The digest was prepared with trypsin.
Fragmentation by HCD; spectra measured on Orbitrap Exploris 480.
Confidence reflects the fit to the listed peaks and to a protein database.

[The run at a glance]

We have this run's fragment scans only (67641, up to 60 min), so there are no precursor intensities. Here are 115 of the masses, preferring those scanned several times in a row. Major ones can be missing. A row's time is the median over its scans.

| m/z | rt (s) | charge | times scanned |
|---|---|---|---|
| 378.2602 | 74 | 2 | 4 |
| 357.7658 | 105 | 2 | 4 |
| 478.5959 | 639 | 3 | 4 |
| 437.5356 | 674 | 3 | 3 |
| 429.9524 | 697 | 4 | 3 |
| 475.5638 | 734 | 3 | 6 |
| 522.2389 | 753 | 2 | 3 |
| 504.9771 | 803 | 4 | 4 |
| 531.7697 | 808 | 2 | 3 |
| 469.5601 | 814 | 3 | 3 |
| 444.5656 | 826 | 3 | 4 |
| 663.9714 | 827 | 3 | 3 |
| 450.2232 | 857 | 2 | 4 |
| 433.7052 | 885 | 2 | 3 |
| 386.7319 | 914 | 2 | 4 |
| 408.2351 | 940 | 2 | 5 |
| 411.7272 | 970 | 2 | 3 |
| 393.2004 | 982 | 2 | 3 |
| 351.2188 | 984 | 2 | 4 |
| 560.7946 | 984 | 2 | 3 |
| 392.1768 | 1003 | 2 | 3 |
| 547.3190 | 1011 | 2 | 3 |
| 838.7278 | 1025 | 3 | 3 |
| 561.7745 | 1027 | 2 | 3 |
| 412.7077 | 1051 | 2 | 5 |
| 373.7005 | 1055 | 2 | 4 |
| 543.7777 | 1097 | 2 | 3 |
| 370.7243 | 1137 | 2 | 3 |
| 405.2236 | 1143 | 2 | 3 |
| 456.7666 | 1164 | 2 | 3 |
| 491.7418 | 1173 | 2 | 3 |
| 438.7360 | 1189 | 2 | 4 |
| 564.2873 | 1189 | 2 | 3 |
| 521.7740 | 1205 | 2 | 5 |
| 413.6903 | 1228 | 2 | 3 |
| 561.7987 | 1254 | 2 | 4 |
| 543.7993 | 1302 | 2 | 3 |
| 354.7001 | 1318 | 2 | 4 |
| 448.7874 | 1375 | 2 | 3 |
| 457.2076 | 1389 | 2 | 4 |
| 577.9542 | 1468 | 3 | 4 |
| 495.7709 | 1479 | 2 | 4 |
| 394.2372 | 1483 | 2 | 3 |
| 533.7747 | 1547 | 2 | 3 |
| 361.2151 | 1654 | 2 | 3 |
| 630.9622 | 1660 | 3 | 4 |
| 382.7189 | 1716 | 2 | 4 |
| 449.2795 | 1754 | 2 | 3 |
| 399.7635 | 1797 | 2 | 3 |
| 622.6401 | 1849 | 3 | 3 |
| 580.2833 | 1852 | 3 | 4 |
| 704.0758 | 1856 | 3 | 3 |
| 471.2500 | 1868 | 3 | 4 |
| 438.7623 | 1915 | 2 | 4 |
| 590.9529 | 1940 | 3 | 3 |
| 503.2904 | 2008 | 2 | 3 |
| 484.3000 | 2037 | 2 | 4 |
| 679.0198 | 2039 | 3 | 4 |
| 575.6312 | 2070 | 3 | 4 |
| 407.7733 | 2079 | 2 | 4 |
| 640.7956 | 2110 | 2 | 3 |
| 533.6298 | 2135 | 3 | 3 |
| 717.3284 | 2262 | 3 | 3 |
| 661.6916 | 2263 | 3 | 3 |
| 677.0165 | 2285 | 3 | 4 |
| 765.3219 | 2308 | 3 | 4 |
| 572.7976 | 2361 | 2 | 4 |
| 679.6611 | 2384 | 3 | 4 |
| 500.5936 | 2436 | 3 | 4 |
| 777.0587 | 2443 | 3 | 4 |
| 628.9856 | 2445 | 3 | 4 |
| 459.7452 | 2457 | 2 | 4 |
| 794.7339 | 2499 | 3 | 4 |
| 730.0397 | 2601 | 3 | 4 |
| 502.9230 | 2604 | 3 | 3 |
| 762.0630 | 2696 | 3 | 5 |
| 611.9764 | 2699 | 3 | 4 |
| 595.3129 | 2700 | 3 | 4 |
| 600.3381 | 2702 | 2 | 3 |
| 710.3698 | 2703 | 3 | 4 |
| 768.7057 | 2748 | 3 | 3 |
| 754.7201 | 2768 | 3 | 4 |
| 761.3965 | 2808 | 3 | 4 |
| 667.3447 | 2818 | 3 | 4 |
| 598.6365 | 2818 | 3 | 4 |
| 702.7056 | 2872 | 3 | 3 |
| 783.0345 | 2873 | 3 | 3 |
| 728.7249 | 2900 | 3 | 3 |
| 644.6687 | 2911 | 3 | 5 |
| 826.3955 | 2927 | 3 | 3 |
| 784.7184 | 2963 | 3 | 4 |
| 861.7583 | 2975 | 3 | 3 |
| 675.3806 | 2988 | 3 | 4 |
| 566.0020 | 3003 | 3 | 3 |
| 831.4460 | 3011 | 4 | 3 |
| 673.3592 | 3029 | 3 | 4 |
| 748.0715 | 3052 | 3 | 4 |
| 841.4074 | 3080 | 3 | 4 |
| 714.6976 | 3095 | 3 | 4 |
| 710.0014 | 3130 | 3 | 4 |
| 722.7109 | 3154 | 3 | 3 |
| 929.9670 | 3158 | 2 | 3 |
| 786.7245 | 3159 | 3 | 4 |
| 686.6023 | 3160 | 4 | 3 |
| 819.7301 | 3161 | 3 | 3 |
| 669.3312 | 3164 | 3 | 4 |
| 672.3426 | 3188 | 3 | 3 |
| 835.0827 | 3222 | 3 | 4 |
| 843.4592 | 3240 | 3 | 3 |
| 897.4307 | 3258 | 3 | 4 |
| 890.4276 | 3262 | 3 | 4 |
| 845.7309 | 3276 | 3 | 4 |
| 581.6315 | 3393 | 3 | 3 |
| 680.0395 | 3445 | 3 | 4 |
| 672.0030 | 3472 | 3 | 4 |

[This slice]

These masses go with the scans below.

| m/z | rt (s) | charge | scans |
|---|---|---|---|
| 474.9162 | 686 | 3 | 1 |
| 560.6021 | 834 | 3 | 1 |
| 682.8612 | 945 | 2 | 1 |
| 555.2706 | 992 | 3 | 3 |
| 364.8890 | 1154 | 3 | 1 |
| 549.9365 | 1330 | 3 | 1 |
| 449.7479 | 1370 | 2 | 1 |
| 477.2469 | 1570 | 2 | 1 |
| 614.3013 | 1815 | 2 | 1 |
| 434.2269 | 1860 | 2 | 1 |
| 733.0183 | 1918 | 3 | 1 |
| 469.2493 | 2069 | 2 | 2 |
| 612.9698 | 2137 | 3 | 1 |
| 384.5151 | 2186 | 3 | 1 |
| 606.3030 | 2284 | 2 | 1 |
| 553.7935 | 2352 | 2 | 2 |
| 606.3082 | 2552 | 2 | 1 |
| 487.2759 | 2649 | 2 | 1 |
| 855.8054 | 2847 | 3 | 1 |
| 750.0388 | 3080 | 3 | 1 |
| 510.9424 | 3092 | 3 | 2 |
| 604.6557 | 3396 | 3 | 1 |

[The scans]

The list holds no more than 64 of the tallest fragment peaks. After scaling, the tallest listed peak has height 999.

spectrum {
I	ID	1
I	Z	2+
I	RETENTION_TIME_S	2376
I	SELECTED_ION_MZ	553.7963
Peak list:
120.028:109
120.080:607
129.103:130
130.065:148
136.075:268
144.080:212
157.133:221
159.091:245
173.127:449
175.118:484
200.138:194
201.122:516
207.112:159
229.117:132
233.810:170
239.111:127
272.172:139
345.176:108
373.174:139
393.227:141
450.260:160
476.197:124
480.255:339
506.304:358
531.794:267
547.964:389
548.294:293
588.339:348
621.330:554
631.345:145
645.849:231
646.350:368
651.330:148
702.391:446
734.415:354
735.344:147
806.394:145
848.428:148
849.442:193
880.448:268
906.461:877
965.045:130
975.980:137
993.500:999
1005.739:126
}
Ranked matches:
#1 LSGDIDLFAR (prob. 99%)
Peaks accounted for: y9 at 993.50, y8 at 906.46, imm(F) at 120.08, y5 at 621.33, b2 at 201.12, y1 at 175.12, a2 at 173.13, y4 at 506.30, y6 at 734.42, y7 at 849.44, y3 at 393.23, b4 at 373.17, int(DI) at 229.12, a4 at 345.18

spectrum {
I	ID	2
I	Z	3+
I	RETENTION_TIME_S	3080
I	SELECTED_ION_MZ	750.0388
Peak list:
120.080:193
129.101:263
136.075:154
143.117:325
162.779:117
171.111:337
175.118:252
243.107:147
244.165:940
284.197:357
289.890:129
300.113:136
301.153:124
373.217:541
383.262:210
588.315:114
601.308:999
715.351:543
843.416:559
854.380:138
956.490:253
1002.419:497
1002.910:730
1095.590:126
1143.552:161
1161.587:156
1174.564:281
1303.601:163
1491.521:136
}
Ranked matches:
#1 AVIVATQMMESMIQNPMPTR (prob. 99%)
Peaks accounted for: y5 at 601.31, y7 at 843.42, y6 at 715.35, y3 at 373.22, b3 at 284.20, b2 at 171.11, a2 at 143.12, y10 at 1174.56, y8 at 956.49, y1 at 175.12, b4 at 383.26, y11 at 1303.60, b11-H2O at 1143.55, int(QN) at 243.11

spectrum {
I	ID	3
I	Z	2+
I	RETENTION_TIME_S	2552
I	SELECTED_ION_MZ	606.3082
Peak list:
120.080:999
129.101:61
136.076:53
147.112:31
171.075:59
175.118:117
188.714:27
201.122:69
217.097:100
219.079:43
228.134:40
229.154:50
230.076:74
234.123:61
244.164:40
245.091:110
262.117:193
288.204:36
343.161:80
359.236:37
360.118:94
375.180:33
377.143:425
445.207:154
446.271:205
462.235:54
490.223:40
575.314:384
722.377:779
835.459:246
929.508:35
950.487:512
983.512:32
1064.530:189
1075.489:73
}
Ranked matches:
#1 FNDLFESALR (prob. 99%)
Peaks accounted for: imm(F) at 120.08, y6 at 722.38, y8 at 950.49, b3 at 377.14, y5 at 575.31, y7 at 835.46, y4 at 446.27, b2 at 262.12, y9 at 1064.53, y1 at 175.12, b2-NH3 at 245.09, b3-NH3 at 360.12, int(NDL) at 343.16, int(ND) at 230.08, a2 at 234.12, a4 at 462.24, b4 at 490.22, y3 at 359.24, y2 at 288.20

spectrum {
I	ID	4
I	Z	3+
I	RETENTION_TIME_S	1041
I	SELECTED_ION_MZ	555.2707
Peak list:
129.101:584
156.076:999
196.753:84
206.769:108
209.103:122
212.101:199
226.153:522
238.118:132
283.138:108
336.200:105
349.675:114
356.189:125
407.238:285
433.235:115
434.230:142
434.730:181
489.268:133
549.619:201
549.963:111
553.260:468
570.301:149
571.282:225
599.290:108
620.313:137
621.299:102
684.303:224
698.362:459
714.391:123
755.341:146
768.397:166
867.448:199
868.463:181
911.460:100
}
Ranked matches:
#1 VVHAYQPNAMGTM(+15.99)TK (prob. 98%)
Peaks accounted for: y1-H2O at 129.10, y5 at 553.26, b6 at 698.36, b4 at 407.24, y6 at 684.30, b5 at 570.30, y7 at 755.34, y5-CH4SO at 489.27, int(PNA) at 283.14, b3 at 336.20

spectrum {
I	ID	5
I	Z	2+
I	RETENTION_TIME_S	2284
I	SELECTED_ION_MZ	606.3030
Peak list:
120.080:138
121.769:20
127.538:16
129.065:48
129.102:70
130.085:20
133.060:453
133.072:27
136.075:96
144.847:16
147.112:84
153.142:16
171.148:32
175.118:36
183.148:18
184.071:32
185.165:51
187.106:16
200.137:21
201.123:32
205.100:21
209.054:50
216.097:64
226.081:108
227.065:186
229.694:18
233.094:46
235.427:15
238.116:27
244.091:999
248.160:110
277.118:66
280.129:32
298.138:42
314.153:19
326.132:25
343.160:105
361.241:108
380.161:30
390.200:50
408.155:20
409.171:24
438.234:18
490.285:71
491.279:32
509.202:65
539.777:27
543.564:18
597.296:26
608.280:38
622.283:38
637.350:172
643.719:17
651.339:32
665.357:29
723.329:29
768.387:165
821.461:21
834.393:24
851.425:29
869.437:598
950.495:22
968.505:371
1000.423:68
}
Ranked matches:
#1 DQVTMFELTK (prob. 99%)
Peaks accounted for: b2 at 244.09, y7 at 869.44, y8 at 968.51, b2-NH3 at 227.07, y5 at 637.35, y6 at 768.39, imm(F) at 120.08, y2 at 248.16, y3 at 361.24, b2-H2O at 226.08, b3 at 343.16, y1 at 147.11, y4 at 490.29, y1-H2O at 129.10, int(FE) at 277.12, int(TMFE) at 509.20, a2 at 216.10, int(FEL) at 390.20, int(TM) at 233.09, int(VT) at 201.12, int(TMF) at 380.16, y7-H2O at 851.43, y9-H2O²⁺ at 539.78, prec-H2O²⁺ at 597.30, b3-NH3 at 326.13, y8-H2O at 950.50, int(TM-CO) at 205.10, y1-NH3 at 130.09, int(MFE) at 408.16

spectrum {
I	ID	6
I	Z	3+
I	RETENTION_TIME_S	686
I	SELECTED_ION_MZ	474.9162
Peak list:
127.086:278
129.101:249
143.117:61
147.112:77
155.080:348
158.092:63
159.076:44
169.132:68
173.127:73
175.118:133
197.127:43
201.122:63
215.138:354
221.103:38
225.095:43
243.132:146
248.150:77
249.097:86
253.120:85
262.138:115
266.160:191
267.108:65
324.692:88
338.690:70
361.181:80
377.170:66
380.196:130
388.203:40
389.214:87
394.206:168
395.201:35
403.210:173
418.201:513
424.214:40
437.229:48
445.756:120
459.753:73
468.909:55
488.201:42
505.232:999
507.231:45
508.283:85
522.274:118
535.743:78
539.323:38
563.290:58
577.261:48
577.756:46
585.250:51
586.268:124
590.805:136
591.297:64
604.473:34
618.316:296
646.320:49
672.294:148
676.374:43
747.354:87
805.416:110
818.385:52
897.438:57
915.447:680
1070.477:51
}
Ranked matches:
#1 LEHKPAELSGGER (prob. 99%)
Peaks accounted for: y5 at 505.23, y9 at 915.45, y4 at 418.20, a2 at 215.14, y6 at 618.32, int(HK) at 266.16, b7²⁺ at 403.21, b7-H2O²⁺ at 394.21, b2 at 243.13, y11²⁺ at 590.81, y1 at 175.12, y10²⁺ at 522.27, b7 at 805.42, y7 at 747.35, int(EH-H2O) at 249.10, y5²⁺ at 253.12, b4 at 508.28, y3 at 361.18, b8²⁺ at 459.75, int(LS-CO) at 173.13, b6²⁺ at 338.69, int(EH) at 267.11, y1-NH3 at 158.09, int(LS) at 201.12, y9-H2O at 897.44, prec-H2O³⁺ at 468.91, y12-H2O²⁺ at 646.32, b6 at 676.37, int(EHK) at 395.20

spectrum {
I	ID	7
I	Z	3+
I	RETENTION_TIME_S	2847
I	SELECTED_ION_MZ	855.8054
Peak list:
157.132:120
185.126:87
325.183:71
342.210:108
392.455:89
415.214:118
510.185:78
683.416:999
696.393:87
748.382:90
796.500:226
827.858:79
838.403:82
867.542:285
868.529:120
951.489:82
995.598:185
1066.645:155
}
Ranked matches:
#1 ALETLGYQTPTPVQAQAIPAVLAGR (prob. 90%)
Peaks accounted for: y7 at 683.42, y9 at 867.54, y8 at 796.50, y10 at 995.60, y11 at 1066.65, a2 at 157.13, b4 at 415.21, y7²⁺ at 342.21, b7 at 748.38, b2 at 185.13, int(PVQ) at 325.18

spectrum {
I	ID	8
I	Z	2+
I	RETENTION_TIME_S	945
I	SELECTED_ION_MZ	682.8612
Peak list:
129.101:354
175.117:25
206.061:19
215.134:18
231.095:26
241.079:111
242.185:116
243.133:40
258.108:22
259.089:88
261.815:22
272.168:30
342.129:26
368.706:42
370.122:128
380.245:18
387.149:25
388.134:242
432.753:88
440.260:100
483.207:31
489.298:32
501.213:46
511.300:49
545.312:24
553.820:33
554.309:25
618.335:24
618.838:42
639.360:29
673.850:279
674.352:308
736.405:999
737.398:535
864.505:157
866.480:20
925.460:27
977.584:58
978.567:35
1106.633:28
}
Ranked matches:
#1 Q(+0.98)EELKPQAPAPR (prob. 99%)
Peaks accounted for: y7 at 736.41, prec-NH3²⁺ at 674.35, prec-H2O²⁺ at 673.85, b3 at 388.13, y8 at 864.51, b3-H2O at 370.12, int(LK) at 242.19, b2-H2O at 241.08, y4 at 440.26, y8²⁺ at 432.75, b2 at 259.09, y9 at 977.58, y5 at 511.30, b4 at 501.21, y7²⁺ at 368.71, int(EL) at 243.13, y10²⁺ at 553.82, y9²⁺ at 489.30, b4-H2O at 483.21, y2 at 272.17, y6 at 639.36, y10 at 1106.63, b8 at 925.46, a2 at 231.10, y1 at 175.12, y11²⁺ at 618.34, y10-NH3²⁺ at 545.31

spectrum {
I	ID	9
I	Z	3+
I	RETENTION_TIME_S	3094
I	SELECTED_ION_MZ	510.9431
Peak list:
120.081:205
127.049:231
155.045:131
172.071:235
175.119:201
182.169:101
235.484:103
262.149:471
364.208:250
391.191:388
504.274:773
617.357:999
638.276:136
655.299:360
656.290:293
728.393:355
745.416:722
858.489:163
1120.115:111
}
Ranked matches:
#1 GNTGETLIQLLESR (prob. 99%)
Peaks accounted for: y5 at 617.36, y4 at 504.27, y6 at 745.42, y2 at 262.15, y3 at 391.19, b7-H2O at 655.30, y6-NH3 at 728.39, b7-NH3 at 656.29, y6-H2O²⁺ at 364.21, b2 at 172.07, y1 at 175.12, b2-NH3 at 155.05

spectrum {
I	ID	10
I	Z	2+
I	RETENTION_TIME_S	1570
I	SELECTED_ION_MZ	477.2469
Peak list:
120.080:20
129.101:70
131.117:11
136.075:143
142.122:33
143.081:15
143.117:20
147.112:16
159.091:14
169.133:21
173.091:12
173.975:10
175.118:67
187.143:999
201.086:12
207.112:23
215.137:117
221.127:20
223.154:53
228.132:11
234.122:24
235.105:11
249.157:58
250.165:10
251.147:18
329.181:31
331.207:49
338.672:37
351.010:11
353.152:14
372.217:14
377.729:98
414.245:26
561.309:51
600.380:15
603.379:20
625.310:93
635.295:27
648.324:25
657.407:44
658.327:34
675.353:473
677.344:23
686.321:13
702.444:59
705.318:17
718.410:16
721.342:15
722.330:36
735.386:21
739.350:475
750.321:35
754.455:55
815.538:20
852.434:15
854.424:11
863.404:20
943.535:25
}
Ranked matches:
#1 TINFM(+15.99)GVR (prob. 95%)
Peaks accounted for: a2 at 187.14, y6 at 739.35, y6-CH4SO at 675.35, b2 at 215.14, y5 at 625.31, y1 at 175.12, y5-CH4SO at 561.31, y3 at 331.21, y6-NH3 at 722.33, b3 at 329.18, y4-CH4SO at 414.25, imm(F) at 120.08, y7 at 852.43, int(IN) at 228.13

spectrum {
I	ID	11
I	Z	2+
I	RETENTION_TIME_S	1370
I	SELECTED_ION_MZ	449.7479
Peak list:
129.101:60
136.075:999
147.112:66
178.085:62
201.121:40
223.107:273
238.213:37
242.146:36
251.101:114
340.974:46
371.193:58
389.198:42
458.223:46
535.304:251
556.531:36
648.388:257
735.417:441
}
Ranked matches:
#1 YSISSTIK (prob. 85%)
Peaks accounted for: imm(Y) at 136.08, y7 at 735.42, a2 at 223.11, y6 at 648.39, y5 at 535.30, b2 at 251.10, y1 at 147.11, y1-H2O at 129.10, int(ISST) at 389.20, int(SI) at 201.12

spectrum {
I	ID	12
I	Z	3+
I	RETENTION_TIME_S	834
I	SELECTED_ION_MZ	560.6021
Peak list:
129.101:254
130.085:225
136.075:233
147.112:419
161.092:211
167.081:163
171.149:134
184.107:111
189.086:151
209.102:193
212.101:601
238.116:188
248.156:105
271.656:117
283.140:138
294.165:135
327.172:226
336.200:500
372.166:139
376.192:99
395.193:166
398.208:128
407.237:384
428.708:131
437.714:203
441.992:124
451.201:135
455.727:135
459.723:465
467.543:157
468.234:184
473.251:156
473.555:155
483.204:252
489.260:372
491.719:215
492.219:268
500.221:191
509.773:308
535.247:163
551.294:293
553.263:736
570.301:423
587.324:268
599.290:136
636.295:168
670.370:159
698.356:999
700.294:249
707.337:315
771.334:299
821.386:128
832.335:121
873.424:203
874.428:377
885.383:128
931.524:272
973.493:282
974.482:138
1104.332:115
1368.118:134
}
Compared with scan 4, the neutral mass is about 15.99 Da heavier. Recurring here: that scan's b3, b4, b5, b6 and y5. Moved by the same mass: that scan's y6 to 700.29, y7 to 771.33.
Ranked matches:
#1 VVHAYQPNAM(+15.99)GTM(+15.99)TK (prob. 99%)
Peaks accounted for: b6 at 698.36, y5 at 553.26, b3 at 336.20, b5 at 570.30, y1 at 147.11, b4 at 407.24, y5-CH4SO at 489.26, y7-CH4SO at 707.34, y7 at 771.33, y1-H2O at 129.10, y9-NH3²⁺ at 483.20, y6 at 700.29, imm(Y) at 136.08, y1-NH3 at 130.09, y9²⁺ at 491.72, int(HAYQ) at 500.22, y6-CH4SO at 636.30, y3 at 395.19, y5-H2O at 535.25, int(HAY) at 372.17, int(PNA) at 283.14, a2 at 171.15, b7²⁺ at 398.21, y8 at 885.38, y2 at 248.16

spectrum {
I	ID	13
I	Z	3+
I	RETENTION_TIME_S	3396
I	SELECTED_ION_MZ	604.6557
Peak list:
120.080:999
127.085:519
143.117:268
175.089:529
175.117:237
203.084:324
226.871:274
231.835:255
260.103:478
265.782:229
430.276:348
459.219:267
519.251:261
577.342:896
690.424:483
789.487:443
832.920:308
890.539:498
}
Ranked matches:
#1 AMGIPSSMFTVIFAIAR (prob. 99%)
Peaks accounted for: imm(F) at 120.08, y5 at 577.34, a2 at 175.09, y8 at 890.54, y6 at 690.42, b3 at 260.10, y7 at 789.49, y4 at 430.28, b2 at 203.08, y1 at 175.12

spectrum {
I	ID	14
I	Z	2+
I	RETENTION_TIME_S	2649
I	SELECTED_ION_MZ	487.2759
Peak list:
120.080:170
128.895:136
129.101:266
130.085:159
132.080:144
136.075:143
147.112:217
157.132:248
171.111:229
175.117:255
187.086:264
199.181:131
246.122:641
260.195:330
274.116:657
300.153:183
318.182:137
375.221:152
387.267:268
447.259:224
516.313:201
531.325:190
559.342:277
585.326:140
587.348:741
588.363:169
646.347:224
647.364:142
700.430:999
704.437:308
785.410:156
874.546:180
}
Ranked matches:
#1 SWLAEVIR (prob. 99%)
Peaks accounted for: y6 at 700.43, y5 at 587.35, b2 at 274.12, a2 at 246.12, y3 at 387.27, y1 at 175.12, y4 at 516.31, int(AEV) at 300.15

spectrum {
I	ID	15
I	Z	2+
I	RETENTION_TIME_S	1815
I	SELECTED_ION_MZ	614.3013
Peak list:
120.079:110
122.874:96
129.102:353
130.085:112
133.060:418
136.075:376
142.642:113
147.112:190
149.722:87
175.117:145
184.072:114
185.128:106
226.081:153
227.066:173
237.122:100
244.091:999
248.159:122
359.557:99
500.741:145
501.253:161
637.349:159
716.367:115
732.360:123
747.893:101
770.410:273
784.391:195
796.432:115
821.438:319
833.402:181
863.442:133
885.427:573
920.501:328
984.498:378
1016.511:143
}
Compared with scan 5, this peptide measures about 16.00 Da heavier. Shared peaks include that scan's b2, y1, y2 and y5. Moved by the same mass: that scan's y6 to 784.39, y7 to 885.43, y8 to 984.50.
Ranked matches:
#1 DQVTM(+15.99)FELTK (prob. 99%)
Peaks accounted for: b2 at 244.09, y7 at 885.43, y8 at 984.50, y1-H2O at 129.10, y8-CH4SO at 920.50, y7-CH4SO at 821.44, y6 at 784.39, y1 at 147.11, b2-NH3 at 227.07, y5 at 637.35, b2-H2O at 226.08, y2 at 248.16, y1-NH3 at 130.09, imm(F) at 120.08

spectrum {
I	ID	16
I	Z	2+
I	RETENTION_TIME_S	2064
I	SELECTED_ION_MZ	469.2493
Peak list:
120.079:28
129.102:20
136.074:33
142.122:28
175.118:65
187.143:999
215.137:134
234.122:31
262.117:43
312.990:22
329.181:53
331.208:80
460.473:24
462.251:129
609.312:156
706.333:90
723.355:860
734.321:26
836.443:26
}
Against scan 10, this peptide measures about 16.00 Da lighter. Recurring here: that scan's b2, b3, y1 and y3. Moved by the same mass: scan 10's y5 to 609.31, y6 to 723.36, y7 to 836.44.
Ranked matches:
#1 TINFMGVR (prob. 99%)
Peaks accounted for: a2 at 187.14, y6 at 723.36, y5 at 609.31, b2 at 215.14, y4 at 462.25, y6-NH3 at 706.33, y3 at 331.21, y1 at 175.12, b3 at 329.18, int(NF) at 262.12, int(NF-CO) at 234.12, imm(F) at 120.08, y7 at 836.44

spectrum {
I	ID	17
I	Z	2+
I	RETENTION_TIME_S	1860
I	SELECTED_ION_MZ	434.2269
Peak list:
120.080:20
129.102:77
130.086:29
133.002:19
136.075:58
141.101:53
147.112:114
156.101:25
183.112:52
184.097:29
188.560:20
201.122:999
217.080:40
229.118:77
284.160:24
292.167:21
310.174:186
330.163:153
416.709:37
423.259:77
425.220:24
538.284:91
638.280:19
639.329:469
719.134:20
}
Ranked matches:
#1 DLTDLYK (prob. 30%)
#2 DLTDIYK (prob. 30%)
#3 DITDLYK (prob. 30%)
These differ only by I and L, which have the same mass.
Peaks accounted for, assuming the first: a2 at 201.12, y5 at 639.33, y2 at 310.17, b3 at 330.16, y1 at 147.11, y4 at 538.28, y1-H2O at 129.10, y3 at 423.26, b2 at 229.12, imm(Y) at 136.08, int(TD) at 217.08, y1-NH3 at 130.09, prec-H2O²⁺ at 425.22

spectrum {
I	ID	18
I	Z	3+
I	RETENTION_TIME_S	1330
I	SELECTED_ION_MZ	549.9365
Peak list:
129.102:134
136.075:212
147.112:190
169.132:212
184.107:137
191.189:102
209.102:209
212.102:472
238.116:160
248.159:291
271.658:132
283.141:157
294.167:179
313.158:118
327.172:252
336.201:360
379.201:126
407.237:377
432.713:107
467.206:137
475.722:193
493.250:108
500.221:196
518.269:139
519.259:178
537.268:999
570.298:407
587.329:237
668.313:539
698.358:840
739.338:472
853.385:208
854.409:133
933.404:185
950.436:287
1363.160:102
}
Relative to scan 4, the neutral mass is about 16.00 Da lighter. Shared peaks include that scan's b3, b4, b5 and b6. Shifted by that mass: that scan's y5 to 537.27, y6 to 668.31, y7 to 739.34.
Ranked matches:
#1 VVHAYQPNAMGTMTK (prob. 99%)
Peaks accounted for: y5 at 537.27, b6 at 698.36, y6 at 668.31, int(PN) at 212.10, y7 at 739.34, b5 at 570.30, b4 at 407.24, b3 at 336.20, y2 at 248.16, y9 at 950.44, imm(Y) at 136.08, int(HA) at 209.10, y8 at 853.39, int(HAYQ) at 500.22, y9²⁺ at 475.72, y1 at 147.11, y9-NH3 at 933.40, y5-H2O at 519.26, int(PN-CO) at 184.11, y9-NH3²⁺ at 467.21, y1-H2O at 129.10, y3 at 379.20

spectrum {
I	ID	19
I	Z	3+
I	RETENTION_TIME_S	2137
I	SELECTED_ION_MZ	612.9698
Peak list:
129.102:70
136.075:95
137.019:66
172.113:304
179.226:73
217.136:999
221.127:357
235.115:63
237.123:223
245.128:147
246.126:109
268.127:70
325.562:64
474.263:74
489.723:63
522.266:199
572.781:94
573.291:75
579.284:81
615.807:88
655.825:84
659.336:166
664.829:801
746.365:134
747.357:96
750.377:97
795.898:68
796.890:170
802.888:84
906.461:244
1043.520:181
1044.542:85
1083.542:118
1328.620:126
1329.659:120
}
Ranked matches:
#1 MITYPSTHGVFEEGIR (prob. 99%)
Peaks accounted for: a2 at 217.14, y12²⁺ at 664.83, y8 at 906.46, y9²⁺ at 522.27, y9 at 1043.52, y14²⁺ at 796.89, b2 at 245.13, y13²⁺ at 746.37, y6 at 750.38, imm(Y) at 136.08, y10²⁺ at 572.78, y12-H2O²⁺ at 655.83, int(PSTHGV) at 579.28, y4 at 474.26

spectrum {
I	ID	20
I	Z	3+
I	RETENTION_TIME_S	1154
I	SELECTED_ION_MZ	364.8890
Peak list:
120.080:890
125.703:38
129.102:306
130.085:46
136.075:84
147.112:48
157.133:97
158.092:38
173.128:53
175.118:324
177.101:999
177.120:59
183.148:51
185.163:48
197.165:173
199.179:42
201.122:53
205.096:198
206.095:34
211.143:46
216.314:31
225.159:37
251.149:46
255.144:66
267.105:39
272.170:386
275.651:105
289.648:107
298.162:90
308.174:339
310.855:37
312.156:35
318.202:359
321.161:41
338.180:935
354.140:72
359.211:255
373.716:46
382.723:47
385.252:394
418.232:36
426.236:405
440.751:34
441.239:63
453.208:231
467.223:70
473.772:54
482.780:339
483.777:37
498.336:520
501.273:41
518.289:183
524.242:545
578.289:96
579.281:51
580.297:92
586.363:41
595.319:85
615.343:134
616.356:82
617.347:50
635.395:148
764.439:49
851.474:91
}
Ranked matches:
#1 KISEHLLPR (prob. 99%)
Peaks accounted for: y4 at 498.34, y7²⁺ at 426.24, y3 at 385.25, y2 at 272.17, y5²⁺ at 318.20, y8²⁺ at 482.78, y1 at 175.12, prec-NH3³⁺ at 359.21, y5 at 635.40, b5-NH3²⁺ at 289.65, b5-NH3 at 578.29, y7 at 851.47, b5²⁺ at 298.16, b5 at 595.32, int(SEH) at 354.14, int(ISEH) at 467.22, y2-NH3 at 255.14, b4-NH3 at 441.24, y8-H2O²⁺ at 473.77, y6 at 764.44, y6²⁺ at 382.72, y6-H2O²⁺ at 373.72, y1-NH3 at 158.09, b2-NH3 at 225.16

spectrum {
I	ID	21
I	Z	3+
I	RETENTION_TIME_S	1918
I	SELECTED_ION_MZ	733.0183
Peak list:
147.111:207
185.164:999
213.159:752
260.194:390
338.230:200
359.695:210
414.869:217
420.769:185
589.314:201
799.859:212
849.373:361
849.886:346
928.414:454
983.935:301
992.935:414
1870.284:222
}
Ranked matches: no confident match

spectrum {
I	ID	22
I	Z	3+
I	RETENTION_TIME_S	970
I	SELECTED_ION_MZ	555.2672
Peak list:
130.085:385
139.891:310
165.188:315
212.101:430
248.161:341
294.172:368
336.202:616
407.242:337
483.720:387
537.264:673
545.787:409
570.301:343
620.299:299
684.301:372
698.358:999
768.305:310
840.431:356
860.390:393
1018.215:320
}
Same precursor as scan 4. A modification may sit on another residue here, which would move the fragments between the two sites. Recurring here: scan 4's b3, b4, b5, b6 and y6.
Ranked matches:
#1 VVHAYQPNAM(+15.99)GTMTK (prob. 95%)
Peaks accounted for: b6 at 698.36, y5 at 537.26, b3 at 336.20, int(PN) at 212.10, y9²⁺ at 483.72, y1-NH3 at 130.09, y6 at 684.30, b5 at 570.30, y2 at 248.16, b4 at 407.24

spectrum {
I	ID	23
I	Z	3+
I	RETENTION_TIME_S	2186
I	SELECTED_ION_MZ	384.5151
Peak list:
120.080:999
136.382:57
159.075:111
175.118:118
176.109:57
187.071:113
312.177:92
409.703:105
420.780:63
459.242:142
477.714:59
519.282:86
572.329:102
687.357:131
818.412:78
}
Ranked matches:
#1 FGEMDIFHR (prob. 99%)
Peaks accounted for: imm(F) at 120.08, y3 at 459.24, y5 at 687.36, y1 at 175.12, int(GE) at 187.07, int(GE-CO) at 159.08, y6²⁺ at 409.70, y4 at 572.33, y2 at 312.18

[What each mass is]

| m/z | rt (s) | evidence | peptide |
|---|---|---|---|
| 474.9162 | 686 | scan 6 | LEHKPAELSGGER |
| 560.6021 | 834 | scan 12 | VVHAYQPNAM(+15.99)GTM(+15.99)TK |
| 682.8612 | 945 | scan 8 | Q(+0.98)EELKPQAPAPR |
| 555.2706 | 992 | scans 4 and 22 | VVHAYQPNAMGTM(+15.99)TK |
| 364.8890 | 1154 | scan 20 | KISEHLLPR |
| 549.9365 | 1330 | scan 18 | VVHAYQPNAMGTMTK |
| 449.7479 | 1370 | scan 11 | YSISSTIK |
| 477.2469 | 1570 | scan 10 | TINFM(+15.99)GVR |
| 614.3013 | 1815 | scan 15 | DQVTM(+15.99)FELTK |
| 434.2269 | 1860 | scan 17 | DLTDLYK (I or L uncertain) |
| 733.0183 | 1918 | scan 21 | unknown |
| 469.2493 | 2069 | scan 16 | TINFMGVR |
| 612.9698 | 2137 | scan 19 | MITYPSTHGVFEEGIR |
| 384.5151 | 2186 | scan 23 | FGEMDIFHR |
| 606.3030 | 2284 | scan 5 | DQVTMFELTK |
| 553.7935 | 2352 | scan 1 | LSGDIDLFAR |
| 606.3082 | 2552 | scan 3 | FNDLFESALR |
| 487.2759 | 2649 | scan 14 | SWLAEVIR |
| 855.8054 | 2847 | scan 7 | ALETLGYQTPTPVQAQAIPAVLAGR |
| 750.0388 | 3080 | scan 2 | AVIVATQMMESMIQNPMPTR |
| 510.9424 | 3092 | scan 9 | GNTGETLIQLLESR |
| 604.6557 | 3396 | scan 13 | AMGIPSSMFTVIFAIAR |